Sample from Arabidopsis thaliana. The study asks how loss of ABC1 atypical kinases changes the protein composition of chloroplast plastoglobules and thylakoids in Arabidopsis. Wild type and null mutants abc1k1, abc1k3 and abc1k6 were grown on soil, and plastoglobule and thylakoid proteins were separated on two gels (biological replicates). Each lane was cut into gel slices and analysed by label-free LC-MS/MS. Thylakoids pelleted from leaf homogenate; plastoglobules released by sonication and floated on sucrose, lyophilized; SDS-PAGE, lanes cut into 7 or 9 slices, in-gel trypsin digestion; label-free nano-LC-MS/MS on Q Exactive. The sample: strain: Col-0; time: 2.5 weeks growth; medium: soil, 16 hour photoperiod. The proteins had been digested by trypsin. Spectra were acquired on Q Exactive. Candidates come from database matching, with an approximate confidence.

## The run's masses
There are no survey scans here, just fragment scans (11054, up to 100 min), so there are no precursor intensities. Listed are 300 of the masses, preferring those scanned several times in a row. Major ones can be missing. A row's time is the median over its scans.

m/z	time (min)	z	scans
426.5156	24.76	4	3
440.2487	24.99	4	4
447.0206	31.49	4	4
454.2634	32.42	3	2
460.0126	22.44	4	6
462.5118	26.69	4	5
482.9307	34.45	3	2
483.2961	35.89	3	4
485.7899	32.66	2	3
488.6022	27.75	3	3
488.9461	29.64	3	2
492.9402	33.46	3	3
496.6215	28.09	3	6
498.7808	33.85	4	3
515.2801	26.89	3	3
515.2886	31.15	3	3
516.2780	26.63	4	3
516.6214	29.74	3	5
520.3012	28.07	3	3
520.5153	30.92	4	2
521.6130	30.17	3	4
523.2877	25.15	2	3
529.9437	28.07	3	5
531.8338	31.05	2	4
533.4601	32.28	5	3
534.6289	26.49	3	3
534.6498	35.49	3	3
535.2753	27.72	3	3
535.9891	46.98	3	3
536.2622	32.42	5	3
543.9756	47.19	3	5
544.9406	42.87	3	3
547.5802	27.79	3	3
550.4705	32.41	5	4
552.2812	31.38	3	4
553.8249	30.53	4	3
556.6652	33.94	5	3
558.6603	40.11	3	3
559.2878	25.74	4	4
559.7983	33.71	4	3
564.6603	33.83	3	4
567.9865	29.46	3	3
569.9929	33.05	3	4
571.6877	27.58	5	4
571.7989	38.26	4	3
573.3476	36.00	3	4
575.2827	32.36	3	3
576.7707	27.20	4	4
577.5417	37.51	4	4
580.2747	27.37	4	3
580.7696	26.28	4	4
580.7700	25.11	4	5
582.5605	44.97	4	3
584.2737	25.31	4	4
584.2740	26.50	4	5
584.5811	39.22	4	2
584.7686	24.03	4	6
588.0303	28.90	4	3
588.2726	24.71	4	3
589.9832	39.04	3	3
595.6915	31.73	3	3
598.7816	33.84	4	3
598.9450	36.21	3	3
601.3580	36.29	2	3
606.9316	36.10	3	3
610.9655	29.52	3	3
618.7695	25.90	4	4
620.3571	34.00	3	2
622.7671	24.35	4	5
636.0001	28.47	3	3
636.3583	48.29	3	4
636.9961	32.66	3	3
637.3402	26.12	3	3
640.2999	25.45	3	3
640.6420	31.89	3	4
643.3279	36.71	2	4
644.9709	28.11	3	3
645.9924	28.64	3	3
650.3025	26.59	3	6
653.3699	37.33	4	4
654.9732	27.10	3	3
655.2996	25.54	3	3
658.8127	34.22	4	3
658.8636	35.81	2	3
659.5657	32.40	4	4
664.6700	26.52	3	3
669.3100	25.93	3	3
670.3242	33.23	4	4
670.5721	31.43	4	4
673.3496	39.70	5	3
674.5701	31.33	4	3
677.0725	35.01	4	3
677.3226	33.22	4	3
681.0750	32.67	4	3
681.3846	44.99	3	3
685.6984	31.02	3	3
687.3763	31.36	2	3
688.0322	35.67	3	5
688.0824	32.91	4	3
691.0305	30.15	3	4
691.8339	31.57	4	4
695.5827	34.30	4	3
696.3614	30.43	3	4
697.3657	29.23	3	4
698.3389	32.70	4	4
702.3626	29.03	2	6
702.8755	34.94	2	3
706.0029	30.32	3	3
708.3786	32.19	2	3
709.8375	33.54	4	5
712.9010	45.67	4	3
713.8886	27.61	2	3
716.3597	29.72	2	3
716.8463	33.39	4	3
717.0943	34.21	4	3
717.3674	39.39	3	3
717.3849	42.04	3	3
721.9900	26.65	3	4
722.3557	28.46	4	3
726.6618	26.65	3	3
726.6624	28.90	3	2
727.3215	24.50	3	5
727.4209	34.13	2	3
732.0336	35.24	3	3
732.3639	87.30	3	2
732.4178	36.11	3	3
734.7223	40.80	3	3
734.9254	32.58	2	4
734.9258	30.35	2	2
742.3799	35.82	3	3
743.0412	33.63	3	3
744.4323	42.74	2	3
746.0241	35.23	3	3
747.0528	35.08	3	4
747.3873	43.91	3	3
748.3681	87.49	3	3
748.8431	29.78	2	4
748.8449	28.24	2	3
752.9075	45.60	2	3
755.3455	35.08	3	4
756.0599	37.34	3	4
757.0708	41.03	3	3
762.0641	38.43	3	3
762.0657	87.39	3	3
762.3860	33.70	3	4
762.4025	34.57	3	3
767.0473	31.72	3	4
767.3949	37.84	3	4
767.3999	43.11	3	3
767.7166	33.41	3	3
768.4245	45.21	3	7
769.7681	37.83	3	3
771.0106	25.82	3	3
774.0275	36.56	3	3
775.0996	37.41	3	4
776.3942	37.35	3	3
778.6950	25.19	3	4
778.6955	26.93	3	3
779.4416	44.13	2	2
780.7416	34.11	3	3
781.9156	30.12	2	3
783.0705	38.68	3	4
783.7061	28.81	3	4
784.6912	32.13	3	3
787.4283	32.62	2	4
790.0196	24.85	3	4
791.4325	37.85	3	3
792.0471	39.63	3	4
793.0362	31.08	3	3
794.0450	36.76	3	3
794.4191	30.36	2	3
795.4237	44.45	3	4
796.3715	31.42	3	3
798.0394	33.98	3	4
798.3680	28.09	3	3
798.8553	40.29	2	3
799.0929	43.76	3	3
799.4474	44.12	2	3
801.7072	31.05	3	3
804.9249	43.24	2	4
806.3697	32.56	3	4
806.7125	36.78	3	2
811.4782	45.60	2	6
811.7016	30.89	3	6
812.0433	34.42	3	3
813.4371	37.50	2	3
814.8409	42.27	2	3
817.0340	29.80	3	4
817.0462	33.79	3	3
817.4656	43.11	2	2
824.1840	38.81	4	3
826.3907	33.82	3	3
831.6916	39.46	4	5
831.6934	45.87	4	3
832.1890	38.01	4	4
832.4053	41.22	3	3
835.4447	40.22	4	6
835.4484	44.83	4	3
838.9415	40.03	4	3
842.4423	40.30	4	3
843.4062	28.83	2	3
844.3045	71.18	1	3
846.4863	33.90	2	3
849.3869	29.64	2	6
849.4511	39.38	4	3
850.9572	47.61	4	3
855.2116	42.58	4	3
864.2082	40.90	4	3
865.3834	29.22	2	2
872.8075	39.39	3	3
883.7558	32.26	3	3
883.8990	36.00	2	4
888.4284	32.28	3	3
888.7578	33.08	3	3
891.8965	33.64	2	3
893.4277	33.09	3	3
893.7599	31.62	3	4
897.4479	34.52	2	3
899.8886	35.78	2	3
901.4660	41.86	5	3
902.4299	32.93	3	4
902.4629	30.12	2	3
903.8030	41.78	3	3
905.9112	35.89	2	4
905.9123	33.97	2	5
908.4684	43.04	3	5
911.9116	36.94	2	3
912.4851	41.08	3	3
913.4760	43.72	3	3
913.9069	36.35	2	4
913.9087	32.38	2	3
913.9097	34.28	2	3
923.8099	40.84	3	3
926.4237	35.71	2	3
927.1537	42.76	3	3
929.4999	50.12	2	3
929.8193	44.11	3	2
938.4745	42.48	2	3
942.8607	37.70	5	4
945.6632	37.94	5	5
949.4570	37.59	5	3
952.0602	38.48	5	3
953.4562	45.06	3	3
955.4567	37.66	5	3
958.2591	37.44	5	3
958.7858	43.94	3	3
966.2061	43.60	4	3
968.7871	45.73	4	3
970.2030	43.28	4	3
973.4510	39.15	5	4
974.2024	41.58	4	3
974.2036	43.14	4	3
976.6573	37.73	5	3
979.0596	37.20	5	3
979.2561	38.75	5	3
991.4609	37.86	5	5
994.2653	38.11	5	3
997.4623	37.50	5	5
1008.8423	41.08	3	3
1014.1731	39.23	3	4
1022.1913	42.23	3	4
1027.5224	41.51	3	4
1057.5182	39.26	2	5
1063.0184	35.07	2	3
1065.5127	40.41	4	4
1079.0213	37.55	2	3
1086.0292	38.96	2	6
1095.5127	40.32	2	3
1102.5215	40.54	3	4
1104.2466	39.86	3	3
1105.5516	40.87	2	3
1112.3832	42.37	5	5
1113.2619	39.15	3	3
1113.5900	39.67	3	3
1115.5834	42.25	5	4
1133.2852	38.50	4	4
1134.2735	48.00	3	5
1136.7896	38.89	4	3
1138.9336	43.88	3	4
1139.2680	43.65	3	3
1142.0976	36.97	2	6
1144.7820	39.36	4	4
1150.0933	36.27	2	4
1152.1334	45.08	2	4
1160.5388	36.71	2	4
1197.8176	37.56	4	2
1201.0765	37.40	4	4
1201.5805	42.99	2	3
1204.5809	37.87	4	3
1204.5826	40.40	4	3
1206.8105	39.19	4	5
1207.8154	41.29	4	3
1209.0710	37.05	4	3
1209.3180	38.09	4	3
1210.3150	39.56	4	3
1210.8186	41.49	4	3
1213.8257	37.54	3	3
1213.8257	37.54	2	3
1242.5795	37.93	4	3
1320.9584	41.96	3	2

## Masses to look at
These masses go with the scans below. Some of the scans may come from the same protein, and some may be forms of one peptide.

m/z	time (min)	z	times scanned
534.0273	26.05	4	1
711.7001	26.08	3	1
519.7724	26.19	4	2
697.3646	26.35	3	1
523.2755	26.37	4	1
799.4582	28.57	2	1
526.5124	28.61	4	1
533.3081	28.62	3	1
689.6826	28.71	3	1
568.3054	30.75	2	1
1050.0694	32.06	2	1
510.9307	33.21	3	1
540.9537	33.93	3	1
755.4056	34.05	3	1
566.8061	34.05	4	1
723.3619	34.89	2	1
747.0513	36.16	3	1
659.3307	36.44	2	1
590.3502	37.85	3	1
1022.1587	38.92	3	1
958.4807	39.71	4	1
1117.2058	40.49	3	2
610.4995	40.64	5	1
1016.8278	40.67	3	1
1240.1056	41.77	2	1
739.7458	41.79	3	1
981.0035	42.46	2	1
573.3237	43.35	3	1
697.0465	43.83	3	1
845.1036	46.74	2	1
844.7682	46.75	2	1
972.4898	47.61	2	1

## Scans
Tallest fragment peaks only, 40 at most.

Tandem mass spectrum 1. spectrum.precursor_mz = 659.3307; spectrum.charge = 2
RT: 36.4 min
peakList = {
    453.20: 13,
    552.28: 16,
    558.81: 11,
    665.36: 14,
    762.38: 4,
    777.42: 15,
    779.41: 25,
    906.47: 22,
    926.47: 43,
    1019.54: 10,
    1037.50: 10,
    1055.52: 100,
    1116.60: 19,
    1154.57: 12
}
Best candidate: YVEFNLVYDR - 99%
From: Coproporphyrinogen-III oxidase 1, chloroplastic (CPX1, Q9LR75)
Ions assigned: y4 at 552.28, y5 at 665.36, y6 at 779.41, y7 at 926.47, y8 at 1055.52, y6-17 at 762.38

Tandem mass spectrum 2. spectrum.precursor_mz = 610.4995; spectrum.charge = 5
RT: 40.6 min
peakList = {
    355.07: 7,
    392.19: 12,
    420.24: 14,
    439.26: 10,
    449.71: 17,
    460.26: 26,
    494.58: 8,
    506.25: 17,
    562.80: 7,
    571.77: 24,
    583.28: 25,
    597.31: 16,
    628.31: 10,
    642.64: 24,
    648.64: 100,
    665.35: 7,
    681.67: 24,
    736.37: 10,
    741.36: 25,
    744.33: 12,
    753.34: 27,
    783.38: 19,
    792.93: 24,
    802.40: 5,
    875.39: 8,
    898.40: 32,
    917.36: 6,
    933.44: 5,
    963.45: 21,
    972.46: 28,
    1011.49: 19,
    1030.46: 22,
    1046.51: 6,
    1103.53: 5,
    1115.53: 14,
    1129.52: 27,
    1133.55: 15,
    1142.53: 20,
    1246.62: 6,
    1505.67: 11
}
Best candidate: YAAISQDSGLVPIVEPEIMLDGEHGIDR with an aluminium ion in place of three protons (+23.958 Da) (unlocalised) - 40%
From: Fructose-bisphosphate aldolase 1, chloroplastic (FBA1, Q9SJU4), if the peptide is right
Ions assigned: y4 at 460.26, y5 at 597.31, y7 at 783.38, y7^2 at 392.19, y8 at 898.40, y8^2 at 449.71, y9 at 1011.49, y10 at 1142.53, y10^2 at 571.77, y11^2 at 628.31, y13 at 1505.67, y13^2 at 753.34, y17^2 at 972.46, y17^3 at 648.64, y18^3 at 681.67, y13-18^2 at 744.33, y17-18^2 at 963.45, b9-18 at 875.39, internal PIVE at 439.26

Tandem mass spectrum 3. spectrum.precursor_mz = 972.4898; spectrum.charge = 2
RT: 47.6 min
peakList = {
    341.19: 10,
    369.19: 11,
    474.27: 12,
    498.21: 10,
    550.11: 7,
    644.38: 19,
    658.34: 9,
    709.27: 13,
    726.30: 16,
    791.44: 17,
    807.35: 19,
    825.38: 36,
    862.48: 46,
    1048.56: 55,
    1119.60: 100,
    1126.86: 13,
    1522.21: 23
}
Best candidate: [-17.0265]-QSGLENNVAWAFGLGLER - 90%
From: Phenylalanine--tRNA ligase, chloroplastic/mitochondrial (At3g58140, Q94K73)
Ions assigned: y4 at 474.27, y6 at 644.38, y7 at 791.44, y8 at 862.48, y9 at 1048.56, y10 at 1119.60, b5 at 498.21, b7 at 726.30, b8 at 825.38, y12-17^2 at 658.34, b7-17 at 709.27, b8-18 at 807.35

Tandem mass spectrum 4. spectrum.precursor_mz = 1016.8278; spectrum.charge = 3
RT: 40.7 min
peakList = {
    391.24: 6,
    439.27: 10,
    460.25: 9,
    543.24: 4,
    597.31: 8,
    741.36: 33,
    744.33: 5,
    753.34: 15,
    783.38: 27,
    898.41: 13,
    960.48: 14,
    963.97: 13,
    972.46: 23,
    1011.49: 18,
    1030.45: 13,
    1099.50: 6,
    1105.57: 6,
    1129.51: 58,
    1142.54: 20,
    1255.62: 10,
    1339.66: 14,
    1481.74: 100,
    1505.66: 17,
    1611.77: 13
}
Best candidate: YAAISQDSGLVPIVEPEIMLDGEHGIDR and an aluminium ion in place of three protons (+23.958 Da), position not fixed by the fragments - 40%
From: Fructose-bisphosphate aldolase 1, chloroplastic (FBA1, Q9SJU4), if the peptide is right
Ions assigned: y4 at 460.25, y5 at 597.31, y7 at 783.38, y8 at 898.41, y9 at 1011.49, y10 at 1142.54, y11 at 1255.62, y13^2 at 741.36, y17^2 at 960.48, b10 at 1030.45, b11 at 1129.51, b13 at 1339.66

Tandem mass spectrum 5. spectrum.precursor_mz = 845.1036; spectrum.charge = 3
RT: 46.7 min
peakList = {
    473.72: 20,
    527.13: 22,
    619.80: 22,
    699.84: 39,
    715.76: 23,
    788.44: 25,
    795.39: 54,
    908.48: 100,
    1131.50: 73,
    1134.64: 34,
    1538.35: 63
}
Best candidate: DTTEEQKNANPVALLLSSAMMLR at M+1 - 60%
From: Isocitrate dehydrogenase [NAD] regulatory subunit 2, mitochondrial (IDH2, P93032), if the peptide is right
Ions assigned: y7 at 795.39, y8 at 908.48, y10 at 1134.64, b8^2 at 473.72, b10 at 1131.50, b13^2 at 699.84

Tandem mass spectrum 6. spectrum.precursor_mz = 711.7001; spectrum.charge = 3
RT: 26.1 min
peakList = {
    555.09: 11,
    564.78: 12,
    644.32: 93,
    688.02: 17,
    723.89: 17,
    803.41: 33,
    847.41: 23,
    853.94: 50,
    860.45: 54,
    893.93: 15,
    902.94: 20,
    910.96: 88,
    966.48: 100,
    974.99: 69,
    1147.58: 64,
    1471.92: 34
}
Best candidate: ALQNTC[+57.0215]LK[+57.0215]TWGGKEENVK - 40%
From: Fructose-bisphosphate aldolase 1, chloroplastic (FBA1, Q9SJU4), if the peptide is right
Ions assigned: y8 at 860.45, y10 at 1147.58, y13^2 at 803.41, y14^2 at 853.94, y15^2 at 910.96, y16^2 at 974.99, y16-17^2 at 966.48

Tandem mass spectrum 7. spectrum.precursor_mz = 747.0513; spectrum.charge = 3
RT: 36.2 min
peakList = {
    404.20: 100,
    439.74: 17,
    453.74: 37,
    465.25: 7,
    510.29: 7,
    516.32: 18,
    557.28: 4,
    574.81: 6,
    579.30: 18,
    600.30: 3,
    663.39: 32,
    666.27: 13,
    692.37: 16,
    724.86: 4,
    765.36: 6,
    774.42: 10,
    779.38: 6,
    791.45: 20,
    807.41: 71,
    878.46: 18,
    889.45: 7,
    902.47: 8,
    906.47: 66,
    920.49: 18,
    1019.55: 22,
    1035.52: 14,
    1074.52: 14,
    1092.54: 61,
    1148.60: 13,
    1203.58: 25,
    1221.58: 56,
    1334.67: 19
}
Best candidate: QKTRMM[+15.9949]WLIDELGVE[+14.0157]GFR - 15%; alternatively QKTRM[+15.9949]MWLIDELGVE[+14.0157]GFR - 15%; alternatively QKTRMMW[+15.9949]LIDELGVE[+14.0157]GFR - 5%
The fragments leave the site open.
From: Ferredoxin--nitrite reductase, chloroplastic (NIR1, Q39161), if the peptide is right
Ions assigned, taking the likeliest candidate: y7 at 791.45, y8 at 920.49, y9 at 1035.52, y10 at 1148.60, y10^2 at 574.81, b11^2 at 724.86, y7-17 at 774.42

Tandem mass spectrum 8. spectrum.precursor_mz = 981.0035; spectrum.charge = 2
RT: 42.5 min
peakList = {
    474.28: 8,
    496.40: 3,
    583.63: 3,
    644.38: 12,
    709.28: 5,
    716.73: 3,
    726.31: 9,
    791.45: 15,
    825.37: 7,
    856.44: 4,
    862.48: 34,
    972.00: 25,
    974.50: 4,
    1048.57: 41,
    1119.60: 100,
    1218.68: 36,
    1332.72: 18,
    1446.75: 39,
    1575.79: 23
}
Relative to scan 3, this peptide measures about 17.03 Da heavier. Shared peaks include scan 3's y4, y6, y7, y8, y9 and y10.
Best candidate: QSGLENNVAWAFGLGLER - 99%
From: Phenylalanine--tRNA ligase, chloroplastic/mitochondrial (At3g58140, Q94K73)
Ions assigned: y4 at 474.28, y6 at 644.38, y7 at 791.45, y8 at 862.48, y9 at 1048.57, y10 at 1119.60, y11 at 1218.68, y12 at 1332.72, y13 at 1446.75, y14 at 1575.79, b7-17 at 726.31, b8-17 at 825.37, p-18^2 at 972.00

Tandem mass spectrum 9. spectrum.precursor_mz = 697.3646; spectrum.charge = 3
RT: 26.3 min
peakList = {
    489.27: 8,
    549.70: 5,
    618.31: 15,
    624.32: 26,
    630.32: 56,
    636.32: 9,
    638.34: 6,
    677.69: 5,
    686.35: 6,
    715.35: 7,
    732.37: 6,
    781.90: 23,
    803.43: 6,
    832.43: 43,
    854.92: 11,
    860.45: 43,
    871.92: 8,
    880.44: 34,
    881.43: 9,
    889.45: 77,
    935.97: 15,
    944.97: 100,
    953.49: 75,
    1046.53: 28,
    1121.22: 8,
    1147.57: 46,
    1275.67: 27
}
Best candidate: ALQNTC[+71.0371]LKTWGGKEENVK - 75%
From: Fructose-bisphosphate aldolase 1, chloroplastic (FBA1, Q9SJU4), if the peptide is right
Ions assigned: y4 at 489.27, y5 at 618.31, y7 at 803.43, y8 at 860.45, y9 at 1046.53, y10 at 1147.57, y11 at 1275.67, y11^2 at 638.34, y13^2 at 781.90, y14^2 at 832.43, y15^2 at 889.45, y16^2 at 953.49, y15-18^2 at 880.44, y16-17^2 at 944.97

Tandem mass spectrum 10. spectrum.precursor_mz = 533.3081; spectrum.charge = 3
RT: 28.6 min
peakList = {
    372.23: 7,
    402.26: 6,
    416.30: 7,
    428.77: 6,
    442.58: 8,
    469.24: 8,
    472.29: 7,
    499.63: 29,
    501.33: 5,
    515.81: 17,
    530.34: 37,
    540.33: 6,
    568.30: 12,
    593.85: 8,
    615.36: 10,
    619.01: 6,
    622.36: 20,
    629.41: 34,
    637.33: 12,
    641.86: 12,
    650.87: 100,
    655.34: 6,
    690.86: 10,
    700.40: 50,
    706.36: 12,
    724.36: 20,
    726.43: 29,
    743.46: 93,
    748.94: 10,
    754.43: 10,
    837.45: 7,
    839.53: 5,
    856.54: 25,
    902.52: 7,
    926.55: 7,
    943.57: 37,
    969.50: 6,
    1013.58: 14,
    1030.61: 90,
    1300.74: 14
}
Best candidate: TPVGGGVSSLNVNLRK - 99%
From: Isocitrate dehydrogenase [NAD] regulatory subunit 2, mitochondrial (IDH2, P93032)
Ions assigned: y3 at 416.30, y4 at 530.34, y5 at 629.41, y6 at 743.46, y6^2 at 372.23, y7 at 856.54, y7^2 at 428.77, y8 at 943.57, y8^2 at 472.29, y9 at 1030.61, y9^2 at 515.81, y11^2 at 593.85, y12^2 at 622.36, y13 at 1300.74, y13^2 at 650.87, y14^2 at 700.40, y15^2 at 748.94, y15^3 at 499.63, b6 at 469.24, b7 at 568.30, b8 at 655.34, b11 at 969.50, y6-17 at 726.43, y7-17 at 839.53, y8-17 at 926.55, y9-17 at 1013.58, y13-18^2 at 641.86, b8-18 at 637.33, b9-18 at 724.36, b10-18 at 837.45

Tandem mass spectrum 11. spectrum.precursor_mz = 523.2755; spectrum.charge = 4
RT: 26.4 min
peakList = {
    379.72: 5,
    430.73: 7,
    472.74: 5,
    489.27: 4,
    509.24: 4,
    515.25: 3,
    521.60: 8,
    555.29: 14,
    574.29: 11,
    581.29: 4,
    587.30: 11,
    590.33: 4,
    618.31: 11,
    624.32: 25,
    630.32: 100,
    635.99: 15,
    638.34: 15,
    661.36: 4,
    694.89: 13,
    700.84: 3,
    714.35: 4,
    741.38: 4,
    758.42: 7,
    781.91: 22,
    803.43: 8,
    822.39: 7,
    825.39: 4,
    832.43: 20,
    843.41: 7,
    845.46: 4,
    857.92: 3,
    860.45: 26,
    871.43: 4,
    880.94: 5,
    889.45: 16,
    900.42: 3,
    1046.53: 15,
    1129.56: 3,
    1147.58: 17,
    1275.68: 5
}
Best candidate: ALQNTC[+71.0371]LKTWGGKEENVK - 90%
From: Fructose-bisphosphate aldolase 1, chloroplastic (FBA1, Q9SJU4)
Ions assigned: y4 at 489.27, y5 at 618.31, y7 at 803.43, y8 at 860.45, y8^2 at 430.73, y9 at 1046.53, y10 at 1147.58, y10^2 at 574.29, y11 at 1275.68, y11^2 at 638.34, y12^2 at 694.89, y13^2 at 781.91, y13^3 at 521.60, y14^2 at 832.43, y14^3 at 555.29, y15^2 at 889.45, y16^3 at 635.99, y8-17 at 843.41, y9-17^2 at 515.25, y10-18 at 1129.56, y15-17^2 at 880.94

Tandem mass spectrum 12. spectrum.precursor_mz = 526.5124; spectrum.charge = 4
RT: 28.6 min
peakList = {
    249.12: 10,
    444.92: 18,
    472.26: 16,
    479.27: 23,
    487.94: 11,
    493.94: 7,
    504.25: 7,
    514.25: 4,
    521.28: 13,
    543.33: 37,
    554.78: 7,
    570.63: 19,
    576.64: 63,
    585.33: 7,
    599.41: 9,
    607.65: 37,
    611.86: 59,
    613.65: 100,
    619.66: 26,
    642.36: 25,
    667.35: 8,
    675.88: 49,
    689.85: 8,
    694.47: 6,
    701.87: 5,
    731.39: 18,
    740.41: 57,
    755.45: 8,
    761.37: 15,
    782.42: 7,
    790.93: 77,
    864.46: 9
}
Best candidate: DMEFTEQHKAWQQLRR - 99%
From: Coproporphyrinogen-III oxidase 1, chloroplastic (CPX1, Q9LR75)
Ions assigned: y7^2 at 479.27, y8^2 at 543.33, y9^2 at 611.86, y10^2 at 675.88, y11^2 at 740.41, y11^3 at 493.94, y12^2 at 790.93, y13^2 at 864.46, y13^3 at 576.64, y14^3 at 619.66, y11-18^2 at 731.39, y12-17^2 at 782.42

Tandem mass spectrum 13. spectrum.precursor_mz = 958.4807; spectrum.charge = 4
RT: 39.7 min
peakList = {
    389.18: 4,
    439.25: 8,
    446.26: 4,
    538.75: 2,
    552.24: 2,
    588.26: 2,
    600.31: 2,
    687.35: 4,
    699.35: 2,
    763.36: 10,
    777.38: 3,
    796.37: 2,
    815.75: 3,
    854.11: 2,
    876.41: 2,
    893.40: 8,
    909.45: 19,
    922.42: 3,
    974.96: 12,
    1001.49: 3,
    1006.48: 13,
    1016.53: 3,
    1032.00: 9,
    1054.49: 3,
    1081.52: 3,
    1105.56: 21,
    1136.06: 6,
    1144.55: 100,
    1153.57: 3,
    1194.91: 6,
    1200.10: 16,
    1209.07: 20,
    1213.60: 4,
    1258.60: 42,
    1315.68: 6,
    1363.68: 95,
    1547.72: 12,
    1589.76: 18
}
Best candidate: YAAISQDSGLVPIVEPEIMLDGEHGIDRTYDVAEK - 90%
From: Fructose-bisphosphate aldolase 1, chloroplastic (FBA1, Q9SJU4)
Ions assigned: y4 at 446.26, y14 at 1589.76, y16^2 at 909.45, y17^2 at 974.96, y20^2 at 1144.55, y20^3 at 763.36, y21^2 at 1209.07, y22^2 at 1258.60, y24^2 at 1363.68, b9 at 893.40, b10 at 1006.48, b11 at 1105.56, b13 at 1315.68

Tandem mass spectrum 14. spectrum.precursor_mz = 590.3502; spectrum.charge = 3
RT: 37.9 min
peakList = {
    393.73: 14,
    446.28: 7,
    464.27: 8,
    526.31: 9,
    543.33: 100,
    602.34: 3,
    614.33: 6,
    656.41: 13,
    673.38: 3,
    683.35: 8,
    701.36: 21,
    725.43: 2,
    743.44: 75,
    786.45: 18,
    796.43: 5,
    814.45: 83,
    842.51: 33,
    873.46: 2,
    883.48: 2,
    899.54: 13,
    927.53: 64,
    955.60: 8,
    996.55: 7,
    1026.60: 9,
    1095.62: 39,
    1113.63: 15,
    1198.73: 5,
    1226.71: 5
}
Best candidate: TGGRIESILVSLPLSAR - 99%
From: Coproporphyrinogen-III oxidase 1, chloroplastic (CPX1, Q9LR75)
Ions assigned: y5 at 543.33, y6 at 656.41, y7 at 743.44, y8 at 842.51, y9 at 955.60, b6 at 614.33, b7 at 701.36, b8 at 814.45, b9 at 927.53, b9^2 at 464.27, b10 at 1026.60, b11 at 1113.63, b12 at 1226.71, y5-17 at 526.31, y7-18 at 725.43, b7-18 at 683.35, b8-18 at 796.43, b11-18 at 1095.62, a8 at 786.45, a9 at 899.54, a12 at 1198.73

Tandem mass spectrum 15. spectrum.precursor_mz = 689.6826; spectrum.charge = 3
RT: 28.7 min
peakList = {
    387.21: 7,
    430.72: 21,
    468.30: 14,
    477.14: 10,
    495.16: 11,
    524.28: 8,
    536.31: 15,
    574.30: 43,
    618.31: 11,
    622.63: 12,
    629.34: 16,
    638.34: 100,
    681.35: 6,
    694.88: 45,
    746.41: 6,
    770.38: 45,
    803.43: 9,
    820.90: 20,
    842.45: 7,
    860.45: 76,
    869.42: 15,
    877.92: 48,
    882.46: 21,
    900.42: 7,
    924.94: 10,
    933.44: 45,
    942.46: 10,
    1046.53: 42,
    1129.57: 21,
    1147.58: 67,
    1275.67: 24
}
Relative to scan 11, this peptide measures about 23.05 Da lighter. Recurring here: scan 11's y8, y8^2, y9, y10, y10^2, y11, y11^2 and y12^2. Moved by the same mass, divided by the ion's charge: that scan's y13^2 to 770.38, y14^2 to 820.90, y15^2 to 877.92.
Best candidate: ALQNTC[+47.9847]LKTWGGKEENVK - 90%
From: Fructose-bisphosphate aldolase 1, chloroplastic (FBA1, Q9SJU4)
Ions assigned: y5 at 618.31, y6 at 746.41, y7 at 803.43, y8 at 860.45, y8^2 at 430.72, y9 at 1046.53, y10 at 1147.58, y10^2 at 574.30, y11 at 1275.67, y11^2 at 638.34, y12^2 at 694.88, y13^2 at 770.38, y14^2 at 820.90, y15^2 at 877.92, y8-18 at 842.45, y10-18 at 1129.57, y11-18^2 at 629.34, y15-17^2 at 869.42, y16-17^2 at 933.44

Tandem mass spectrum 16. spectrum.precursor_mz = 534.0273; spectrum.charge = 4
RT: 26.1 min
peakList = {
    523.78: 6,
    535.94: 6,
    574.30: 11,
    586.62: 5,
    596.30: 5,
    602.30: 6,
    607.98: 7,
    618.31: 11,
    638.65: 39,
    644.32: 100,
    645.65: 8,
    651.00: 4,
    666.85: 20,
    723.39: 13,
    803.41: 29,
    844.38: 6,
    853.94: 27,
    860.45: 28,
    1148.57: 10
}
Best candidate: ALQNTC[+57.0215]LK[+57.0215]TWGGKEENVK - 35%
From: Fructose-bisphosphate aldolase 1, chloroplastic (FBA1, Q9SJU4), if the peptide is right
Ions assigned: y5 at 618.31, y8 at 860.45, y9^2 at 523.78, y10^2 at 574.30, y11^2 at 666.85, y12^2 at 723.39, y13^2 at 803.41, y13^3 at 535.94, y14^2 at 853.94

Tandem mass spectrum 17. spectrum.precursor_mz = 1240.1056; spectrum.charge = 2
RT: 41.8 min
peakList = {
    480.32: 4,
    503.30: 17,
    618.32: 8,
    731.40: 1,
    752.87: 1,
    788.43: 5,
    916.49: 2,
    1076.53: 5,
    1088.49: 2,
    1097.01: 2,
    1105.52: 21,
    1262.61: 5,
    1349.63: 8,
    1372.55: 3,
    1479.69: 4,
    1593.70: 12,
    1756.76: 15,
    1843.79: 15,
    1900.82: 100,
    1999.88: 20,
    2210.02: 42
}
Best candidate: GLVPLVGSYDESWC[+57.0215]QGLDGLASR - 99%
From: Fructose-bisphosphate aldolase 1, chloroplastic (FBA1, Q9SJU4)
Ions assigned: y5 at 503.30, y6 at 618.32, y7 at 731.40, y8 at 788.43, y9 at 916.49, y10 at 1076.53, y11 at 1262.61, y12 at 1349.63, y14 at 1593.70, y15 at 1756.76, y16 at 1843.79, y17 at 1900.82, y18 at 1999.88, y20 at 2210.02, y20^2 at 1105.52, b5 at 480.32, y20-17^2 at 1097.01

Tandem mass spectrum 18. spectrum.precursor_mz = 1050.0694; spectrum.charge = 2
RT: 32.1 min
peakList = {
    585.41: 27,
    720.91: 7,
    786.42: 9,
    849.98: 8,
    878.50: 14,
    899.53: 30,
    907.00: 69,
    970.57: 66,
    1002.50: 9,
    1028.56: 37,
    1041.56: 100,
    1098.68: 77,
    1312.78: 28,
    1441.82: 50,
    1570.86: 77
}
Best candidate: TWGGKEENVKAAQDILLAR - 90%
From: Fructose-bisphosphate aldolase 1, chloroplastic (FBA1, Q9SJU4)
Ions assigned: y5 at 585.41, y8 at 899.53, y9 at 970.57, y10 at 1098.68, y13^2 at 720.91, p-17^2 at 1041.56

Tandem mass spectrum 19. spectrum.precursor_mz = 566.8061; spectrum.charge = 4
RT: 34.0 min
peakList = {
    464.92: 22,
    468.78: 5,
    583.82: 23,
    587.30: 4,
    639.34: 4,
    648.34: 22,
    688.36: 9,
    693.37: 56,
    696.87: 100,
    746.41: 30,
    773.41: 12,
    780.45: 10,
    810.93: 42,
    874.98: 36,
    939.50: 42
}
Best candidate: SVSIEKEVPETERPFTFLR - 99%
From: Coproporphyrinogen-III oxidase 1, chloroplastic (CPX1, Q9LR75) (or a close relative)
Ions assigned: y6 at 780.45, y7^2 at 468.78, y9^2 at 583.82, y10^2 at 648.34, y11^2 at 696.87, y11^3 at 464.92, y12^2 at 746.41, y13^2 at 810.93, y14^2 at 874.98, y15^2 at 939.50, y17^3 at 693.37, b7 at 773.41, y10-18^2 at 639.34, y11-17^2 at 688.36

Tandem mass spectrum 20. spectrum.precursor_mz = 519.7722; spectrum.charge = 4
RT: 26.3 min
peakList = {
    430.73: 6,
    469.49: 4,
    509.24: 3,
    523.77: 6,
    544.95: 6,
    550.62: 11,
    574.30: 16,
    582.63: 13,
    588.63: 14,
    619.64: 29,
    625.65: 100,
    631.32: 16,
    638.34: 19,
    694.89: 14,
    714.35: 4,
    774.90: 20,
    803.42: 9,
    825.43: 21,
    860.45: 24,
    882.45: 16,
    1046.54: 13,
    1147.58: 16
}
Against scan 15, the neutral mass is about 9.03 Da heavier. Shared peaks include that scan's y7, y8, y8^2, y9, y10, y10^2, y11^2 and y12^2. Moved by the same mass, divided by the ion's charge: that scan's y13^2 to 774.90, y14^2 to 825.43, y15^2 to 882.45.
Best candidate: ALQNTC[+57.0215]LKTWGGKEENVK - 99%
From: Fructose-bisphosphate aldolase 1, chloroplastic (FBA1, Q9SJU4)
Ions assigned: y7 at 803.42, y8 at 860.45, y8^2 at 430.73, y9 at 1046.54, y9^2 at 523.77, y10 at 1147.58, y10^2 at 574.30, y11^2 at 638.34, y12^2 at 694.89, y13^2 at 774.90, y14^2 at 825.43, y14^3 at 550.62, y15^2 at 882.45, y15^3 at 588.63, y16^3 at 631.32

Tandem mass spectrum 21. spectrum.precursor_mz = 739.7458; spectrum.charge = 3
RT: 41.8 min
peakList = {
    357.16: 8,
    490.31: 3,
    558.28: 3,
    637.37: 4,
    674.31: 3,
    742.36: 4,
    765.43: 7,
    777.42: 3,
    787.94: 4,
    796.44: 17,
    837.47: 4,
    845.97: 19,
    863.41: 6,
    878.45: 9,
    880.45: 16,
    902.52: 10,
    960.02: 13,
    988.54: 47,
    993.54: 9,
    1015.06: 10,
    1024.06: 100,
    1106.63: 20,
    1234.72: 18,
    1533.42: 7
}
Best candidate: GIAGDLVEEVKLIDQFTNKK - 99%
From: Phenylalanine--tRNA ligase, chloroplastic/mitochondrial (At3g58140, Q94K73)
Ions assigned: y4 at 490.31, y5 at 637.37, y6 at 765.43, y7 at 880.45, y8 at 993.54, y9 at 1106.63, y10 at 1234.72, y13^2 at 796.44, y14^2 at 845.97, y15^2 at 902.52, y16^2 at 960.02, y17^2 at 988.54, y18^2 at 1024.06, y7-17 at 863.41, y13-17^2 at 787.94, y14-17^2 at 837.47, y18-18^2 at 1015.06

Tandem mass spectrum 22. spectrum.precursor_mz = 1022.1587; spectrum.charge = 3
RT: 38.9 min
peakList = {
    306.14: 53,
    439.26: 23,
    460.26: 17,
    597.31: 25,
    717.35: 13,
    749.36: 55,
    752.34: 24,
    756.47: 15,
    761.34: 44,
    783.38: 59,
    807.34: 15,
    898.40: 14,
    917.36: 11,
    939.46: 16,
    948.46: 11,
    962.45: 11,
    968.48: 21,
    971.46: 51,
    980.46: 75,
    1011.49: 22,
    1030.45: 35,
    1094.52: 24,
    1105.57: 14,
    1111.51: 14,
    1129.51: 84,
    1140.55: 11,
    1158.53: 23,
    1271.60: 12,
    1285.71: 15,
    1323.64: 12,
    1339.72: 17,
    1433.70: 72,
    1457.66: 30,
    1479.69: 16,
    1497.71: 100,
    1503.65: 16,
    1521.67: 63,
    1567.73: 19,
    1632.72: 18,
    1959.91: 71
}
Best candidate: YAAISQDSGLVPIVEPEIM[+15.9949]LDGEHGIDR and an aluminium ion in place of three protons (+23.958 Da), position not fixed by the fragments - 40%
From: Fructose-bisphosphate aldolase 1, chloroplastic (FBA1, Q9SJU4), if the peptide is right
Ions assigned: y4 at 460.26, y5 at 597.31, y7 at 783.38, y8 at 898.40, y9 at 1011.49, y10 at 1158.53, y11 at 1271.60, y13 at 1497.71, y13^2 at 749.36, y17^2 at 968.48, y24^2 at 1323.64, b3 at 306.14, b9 at 917.36, b10 at 1030.45, b11 at 1129.51, b15 at 1567.73, y10-64 at 1094.52, y13-64 at 1433.70, y13-18 at 1479.69, y13-64^2 at 717.35, b11-18 at 1111.51

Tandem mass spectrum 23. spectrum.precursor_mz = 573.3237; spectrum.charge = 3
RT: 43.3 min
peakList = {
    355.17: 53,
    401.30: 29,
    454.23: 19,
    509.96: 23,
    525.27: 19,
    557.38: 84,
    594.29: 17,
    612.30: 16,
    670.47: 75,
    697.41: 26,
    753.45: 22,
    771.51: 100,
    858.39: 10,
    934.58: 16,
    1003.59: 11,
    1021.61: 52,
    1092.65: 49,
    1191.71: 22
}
Best candidate: ATPEQVASYTLK[+27.9949]LLR - 90%
From: Fructose-bisphosphate aldolase 1, chloroplastic (FBA1, Q9SJU4)
Ions assigned: y4 at 557.38, y5 at 670.47, y6 at 771.51, y7 at 934.58, y8 at 1021.61, y9 at 1092.65, y10 at 1191.71, y8-18 at 1003.59, internal PEQV at 454.23, internal PEQVA at 525.27, internal PEQVAS at 612.30

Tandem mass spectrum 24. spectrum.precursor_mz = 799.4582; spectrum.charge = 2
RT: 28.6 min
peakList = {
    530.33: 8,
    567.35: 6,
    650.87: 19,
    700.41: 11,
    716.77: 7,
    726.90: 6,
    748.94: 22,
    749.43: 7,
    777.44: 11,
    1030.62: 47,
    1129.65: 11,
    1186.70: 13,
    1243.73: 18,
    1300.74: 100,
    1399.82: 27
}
Same neutral mass as scan 10, in a different charge state and at about the same time. The peaks in common include that scan's y9, y13, y13^2, y14^2 and y15^2.
Best candidate: TPVGGGVSSLNVNLRK - 90%
From: Isocitrate dehydrogenase [NAD] regulatory subunit 2, mitochondrial (IDH2, P93032)
Ions assigned: y9 at 1030.62, y11 at 1186.70, y12 at 1243.73, y13 at 1300.74, y13^2 at 650.87, y14 at 1399.82, y14^2 at 700.41, y15^2 at 748.94

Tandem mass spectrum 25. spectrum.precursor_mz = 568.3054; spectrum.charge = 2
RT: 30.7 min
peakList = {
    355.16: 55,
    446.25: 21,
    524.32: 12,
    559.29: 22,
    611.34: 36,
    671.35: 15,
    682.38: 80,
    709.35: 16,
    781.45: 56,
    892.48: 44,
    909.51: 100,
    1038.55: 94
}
Best candidate: PEQVASYTLK - 99%
From: Fructose-bisphosphate aldolase 1, chloroplastic (FBA1, Q9SJU4)
Ions assigned: y4 at 524.32, y5 at 611.34, y6 at 682.38, y7 at 781.45, y8 at 909.51, y9 at 1038.55, b3 at 355.16, y8-17 at 892.48, y8-18^2 at 446.25, p-18^2 at 559.29

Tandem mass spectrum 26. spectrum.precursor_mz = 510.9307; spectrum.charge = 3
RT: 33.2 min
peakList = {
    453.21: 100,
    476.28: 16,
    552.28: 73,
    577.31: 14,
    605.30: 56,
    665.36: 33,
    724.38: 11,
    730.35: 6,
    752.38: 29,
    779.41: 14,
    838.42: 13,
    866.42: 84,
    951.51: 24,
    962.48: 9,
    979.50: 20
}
Against scan 1, the neutral mass is about 213.12 Da heavier. Recurring here: scan 1's y4, y5 and y6.
Best candidate: GRYVEFNLVYDR - 90%
From: Coproporphyrinogen-III oxidase 1, chloroplastic (CPX1, Q9LR75)
Ions assigned: y3 at 453.21, y4 at 552.28, y5 at 665.36, y6 at 779.41, b5 at 605.30, b6 at 752.38, b7 at 866.42, b8 at 979.50, b8-17 at 962.48, a5 at 577.31, a6 at 724.38, a7 at 838.42, a8 at 951.51

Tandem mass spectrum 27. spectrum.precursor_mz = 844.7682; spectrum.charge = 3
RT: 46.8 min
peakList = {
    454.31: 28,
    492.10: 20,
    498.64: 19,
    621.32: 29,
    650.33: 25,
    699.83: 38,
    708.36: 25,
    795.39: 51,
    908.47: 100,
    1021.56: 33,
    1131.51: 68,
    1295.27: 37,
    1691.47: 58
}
Best candidate: DTTEEQKNANPVALLLSSAMMLR - 90%
From: Isocitrate dehydrogenase [NAD] regulatory subunit 2, mitochondrial (IDH2, P93032)
Ions assigned: y5 at 621.32, y6 at 708.36, y7 at 795.39, y8 at 908.47, y9 at 1021.56, b10 at 1131.51, b13^2 at 699.83

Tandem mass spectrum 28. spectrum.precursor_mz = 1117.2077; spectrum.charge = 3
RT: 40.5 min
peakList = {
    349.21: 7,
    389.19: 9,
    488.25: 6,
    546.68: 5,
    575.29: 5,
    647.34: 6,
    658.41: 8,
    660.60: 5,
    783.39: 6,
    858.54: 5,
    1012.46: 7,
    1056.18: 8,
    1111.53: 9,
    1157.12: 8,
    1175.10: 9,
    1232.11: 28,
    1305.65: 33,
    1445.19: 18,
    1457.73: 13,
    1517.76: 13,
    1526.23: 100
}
Best candidate: NAIYDYFDSNYSN[+0.9840]KFEKFEDLSPIVTTK - 25%; alternatively NAIYDYFDSN[+0.9840]YSNKFEKFEDLSPIVTTK - 25%
The fragments leave the site open.
From: Phenylalanine--tRNA ligase, chloroplastic/mitochondrial (At3g58140, Q94K73), if the peptide is right
Ions assigned, taking the likeliest candidate: y3 at 349.21, y6 at 658.41, y8 at 858.54, y21^2 at 1232.11, y22^2 at 1305.65, y25^2 at 1526.23, p-17^3 at 1111.53

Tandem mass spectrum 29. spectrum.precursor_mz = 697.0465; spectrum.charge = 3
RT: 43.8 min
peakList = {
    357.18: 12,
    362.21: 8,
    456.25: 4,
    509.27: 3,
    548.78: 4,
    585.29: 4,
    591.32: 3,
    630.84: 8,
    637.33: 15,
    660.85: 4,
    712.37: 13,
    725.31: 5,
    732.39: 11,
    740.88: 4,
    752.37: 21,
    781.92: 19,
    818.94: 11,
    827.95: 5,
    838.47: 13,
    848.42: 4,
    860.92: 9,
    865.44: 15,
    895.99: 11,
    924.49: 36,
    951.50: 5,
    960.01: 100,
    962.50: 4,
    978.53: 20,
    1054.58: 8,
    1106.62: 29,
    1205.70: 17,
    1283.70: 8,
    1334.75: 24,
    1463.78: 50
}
Against scan 21, the neutral mass is about 128.10 Da lighter. Moved by the same mass: that scan's y5 to 509.27 (y4 here), y6 to 637.33 (y5 here), y7 to 752.37 (y6 here), y8 to 865.44 (y7 here), y9 to 978.53 (y8 here).
Best candidate: GIAGDLVEEVKLIDQFTNK - 99%
From: Phenylalanine--tRNA ligase, chloroplastic/mitochondrial (At3g58140, Q94K73)
Ions assigned: y4 at 509.27, y5 at 637.33, y6 at 752.37, y7 at 865.44, y8 at 978.53, y9 at 1106.62, y10 at 1205.70, y11 at 1334.75, y12 at 1463.78, y12^2 at 732.39, y13^2 at 781.92, y14^2 at 838.47, y15^2 at 895.99, y16^2 at 924.49, y17^2 at 960.01, y7-17 at 848.42, y17-17^2 at 951.50, internal IDQ at 357.18

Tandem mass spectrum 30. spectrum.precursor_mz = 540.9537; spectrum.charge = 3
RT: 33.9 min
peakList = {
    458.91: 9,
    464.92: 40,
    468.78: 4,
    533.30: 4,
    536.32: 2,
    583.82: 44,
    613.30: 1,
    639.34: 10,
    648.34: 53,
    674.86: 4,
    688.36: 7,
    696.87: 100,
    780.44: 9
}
Relative to scan 19, this peptide measures about 643.36 Da lighter. Shared peaks include that scan's y6, y7^2, y9^2, y10^2, y11^2 and y11^3.
Best candidate: EVPETERPFTFLR - 99%
From: Coproporphyrinogen-III oxidase 1, chloroplastic (CPX1, Q9LR75) (or a close relative)
Ions assigned: y4 at 536.32, y6 at 780.44, y7^2 at 468.78, y8^2 at 533.30, y9^2 at 583.82, y10^2 at 648.34, y11^2 at 696.87, y11^3 at 464.92, y10-18^2 at 639.34, y11-17^2 at 688.36, internal PETER at 613.30

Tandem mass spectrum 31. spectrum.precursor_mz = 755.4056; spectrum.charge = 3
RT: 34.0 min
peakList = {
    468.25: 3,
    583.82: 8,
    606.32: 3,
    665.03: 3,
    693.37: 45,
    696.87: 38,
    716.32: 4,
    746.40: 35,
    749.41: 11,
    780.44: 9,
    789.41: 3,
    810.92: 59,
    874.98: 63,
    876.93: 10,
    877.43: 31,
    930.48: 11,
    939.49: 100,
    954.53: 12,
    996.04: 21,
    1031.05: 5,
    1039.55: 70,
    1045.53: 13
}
The same neutral mass as scan 19, in a different charge state and at about the same time. Recurring here: scan 19's y6, y9^2, y11^2, y12^2, y13^2, y14^2, y15^2 and y17^3.
Best candidate: SVSIEKEVPETERPFTFLR - 99%
From: Coproporphyrinogen-III oxidase 1, chloroplastic (CPX1, Q9LR75) (or a close relative)
Ions assigned: y6 at 780.44, y9^2 at 583.82, y11^2 at 696.87, y12^2 at 746.40, y13^2 at 810.92, y14^2 at 874.98, y15^2 at 939.49, y16^2 at 996.04, y17^2 at 1039.55, y17^3 at 693.37, y15-18^2 at 930.48, y17-17^2 at 1031.05

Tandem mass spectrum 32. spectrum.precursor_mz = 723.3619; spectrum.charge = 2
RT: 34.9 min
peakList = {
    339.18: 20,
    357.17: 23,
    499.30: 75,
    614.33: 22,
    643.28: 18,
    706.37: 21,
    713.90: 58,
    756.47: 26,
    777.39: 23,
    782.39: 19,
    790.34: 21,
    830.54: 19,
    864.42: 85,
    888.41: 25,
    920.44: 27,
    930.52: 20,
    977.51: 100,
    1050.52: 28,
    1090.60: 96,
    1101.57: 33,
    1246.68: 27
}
Best candidate: no confident match

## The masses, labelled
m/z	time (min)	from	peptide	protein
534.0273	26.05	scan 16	ALQNTC[+57.0215]LK[+57.0215]TWGGKEENVK (only a guess)	FBA1, if the peptide is right
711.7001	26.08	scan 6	ALQNTC[+57.0215]LK[+57.0215]TWGGKEENVK (only a guess)	FBA1, if the peptide is right
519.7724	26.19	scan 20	ALQNTC[+57.0215]LKTWGGKEENVK	FBA1
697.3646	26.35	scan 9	ALQNTC[+71.0371]LKTWGGKEENVK (uncertain)	FBA1, if the peptide is right
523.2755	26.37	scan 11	ALQNTC[+71.0371]LKTWGGKEENVK	FBA1
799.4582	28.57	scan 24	TPVGGGVSSLNVNLRK	IDH2
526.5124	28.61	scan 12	DMEFTEQHKAWQQLRR	CPX1
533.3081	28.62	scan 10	TPVGGGVSSLNVNLRK	IDH2
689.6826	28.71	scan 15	ALQNTC[+47.9847]LKTWGGKEENVK	FBA1
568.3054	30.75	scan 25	PEQVASYTLK	FBA1
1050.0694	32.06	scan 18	TWGGKEENVKAAQDILLAR	FBA1
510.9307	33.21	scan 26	GRYVEFNLVYDR	CPX1
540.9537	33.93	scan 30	EVPETERPFTFLR	CPX1 (or a close relative)
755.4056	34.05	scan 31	SVSIEKEVPETERPFTFLR	CPX1 (or a close relative)
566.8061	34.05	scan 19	SVSIEKEVPETERPFTFLR	CPX1 (or a close relative)
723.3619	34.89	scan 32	unknown	-
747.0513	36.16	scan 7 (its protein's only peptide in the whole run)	QKTRMM[+15.9949]WLIDELGVE[+14.0157]GFR (only a guess)	NIR1, if the peptide is right (rests on one peptide)
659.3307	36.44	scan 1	YVEFNLVYDR	CPX1
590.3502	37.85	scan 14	TGGRIESILVSLPLSAR	CPX1
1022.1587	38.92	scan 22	YAAISQDSGLVPIVEPEIM[+15.9949]LDGEHGIDR with an aluminium ion in place of three protons (+23.958 Da); the site is not settled (only a guess)	FBA1, if the peptide is right
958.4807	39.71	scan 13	YAAISQDSGLVPIVEPEIMLDGEHGIDRTYDVAEK	FBA1
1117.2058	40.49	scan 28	NAIYDYFDSNYSN[+0.9840]KFEKFEDLSPIVTTK (only a guess)	At3g58140, if the peptide is right
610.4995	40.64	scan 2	YAAISQDSGLVPIVEPEIMLDGEHGIDR with an aluminium ion in place of three protons (+23.958 Da); the site is not settled (only a guess)	FBA1, if the peptide is right
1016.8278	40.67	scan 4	YAAISQDSGLVPIVEPEIMLDGEHGIDR with an aluminium ion in place of three protons (+23.958 Da) (unlocalised) (only a guess)	FBA1, if the peptide is right
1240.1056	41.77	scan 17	GLVPLVGSYDESWC[+57.0215]QGLDGLASR	FBA1
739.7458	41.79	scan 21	GIAGDLVEEVKLIDQFTNKK	At3g58140
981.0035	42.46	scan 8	QSGLENNVAWAFGLGLER	At3g58140
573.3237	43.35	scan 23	ATPEQVASYTLK[+27.9949]LLR	FBA1
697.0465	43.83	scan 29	GIAGDLVEEVKLIDQFTNK	At3g58140
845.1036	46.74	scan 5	DTTEEQKNANPVALLLSSAMMLR at M+1 (uncertain)	IDH2, if the peptide is right
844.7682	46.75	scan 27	DTTEEQKNANPVALLLSSAMMLR	IDH2
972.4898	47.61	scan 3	[-17.0265]-QSGLENNVAWAFGLGLER	At3g58140

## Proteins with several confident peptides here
- Scans 1, 12, 14, 19, 26, 30 and 31: 6 peptides of Coproporphyrinogen-III oxidase 1, chloroplastic (CPX1, Q9LR75). These scans cover residues 48-66, 308-335 and 343-359 of its 386 residues. 2 of the peptides could also come from a close relative.
- Scans 3, 8, 21 and 29: 3 peptides of Phenylalanine--tRNA ligase, chloroplastic/mitochondrial (At3g58140, Q94K73). These scans cover residues 283-300 and 366-385 of its 429 residues. Scan 28 may belong here too.
- Scans 10, 24 and 27: 2 peptides of Isocitrate dehydrogenase [NAD] regulatory subunit 2, mitochondrial (IDH2, P93032). These scans cover residues 102-117 and 298-320 of its 367 residues. Scan 5 may belong here too.
- Scans 11, 13, 15, 17, 18, 20, 23 and 25: 6 peptides of Fructose-bisphosphate aldolase 1, chloroplastic (FBA1, Q9SJU4). These scans cover residues 151-173, 212-246, 282-296 and 341-367 of its 399 residues. Scans 2, 4, 6, 9, 16 and 22 may belong here too.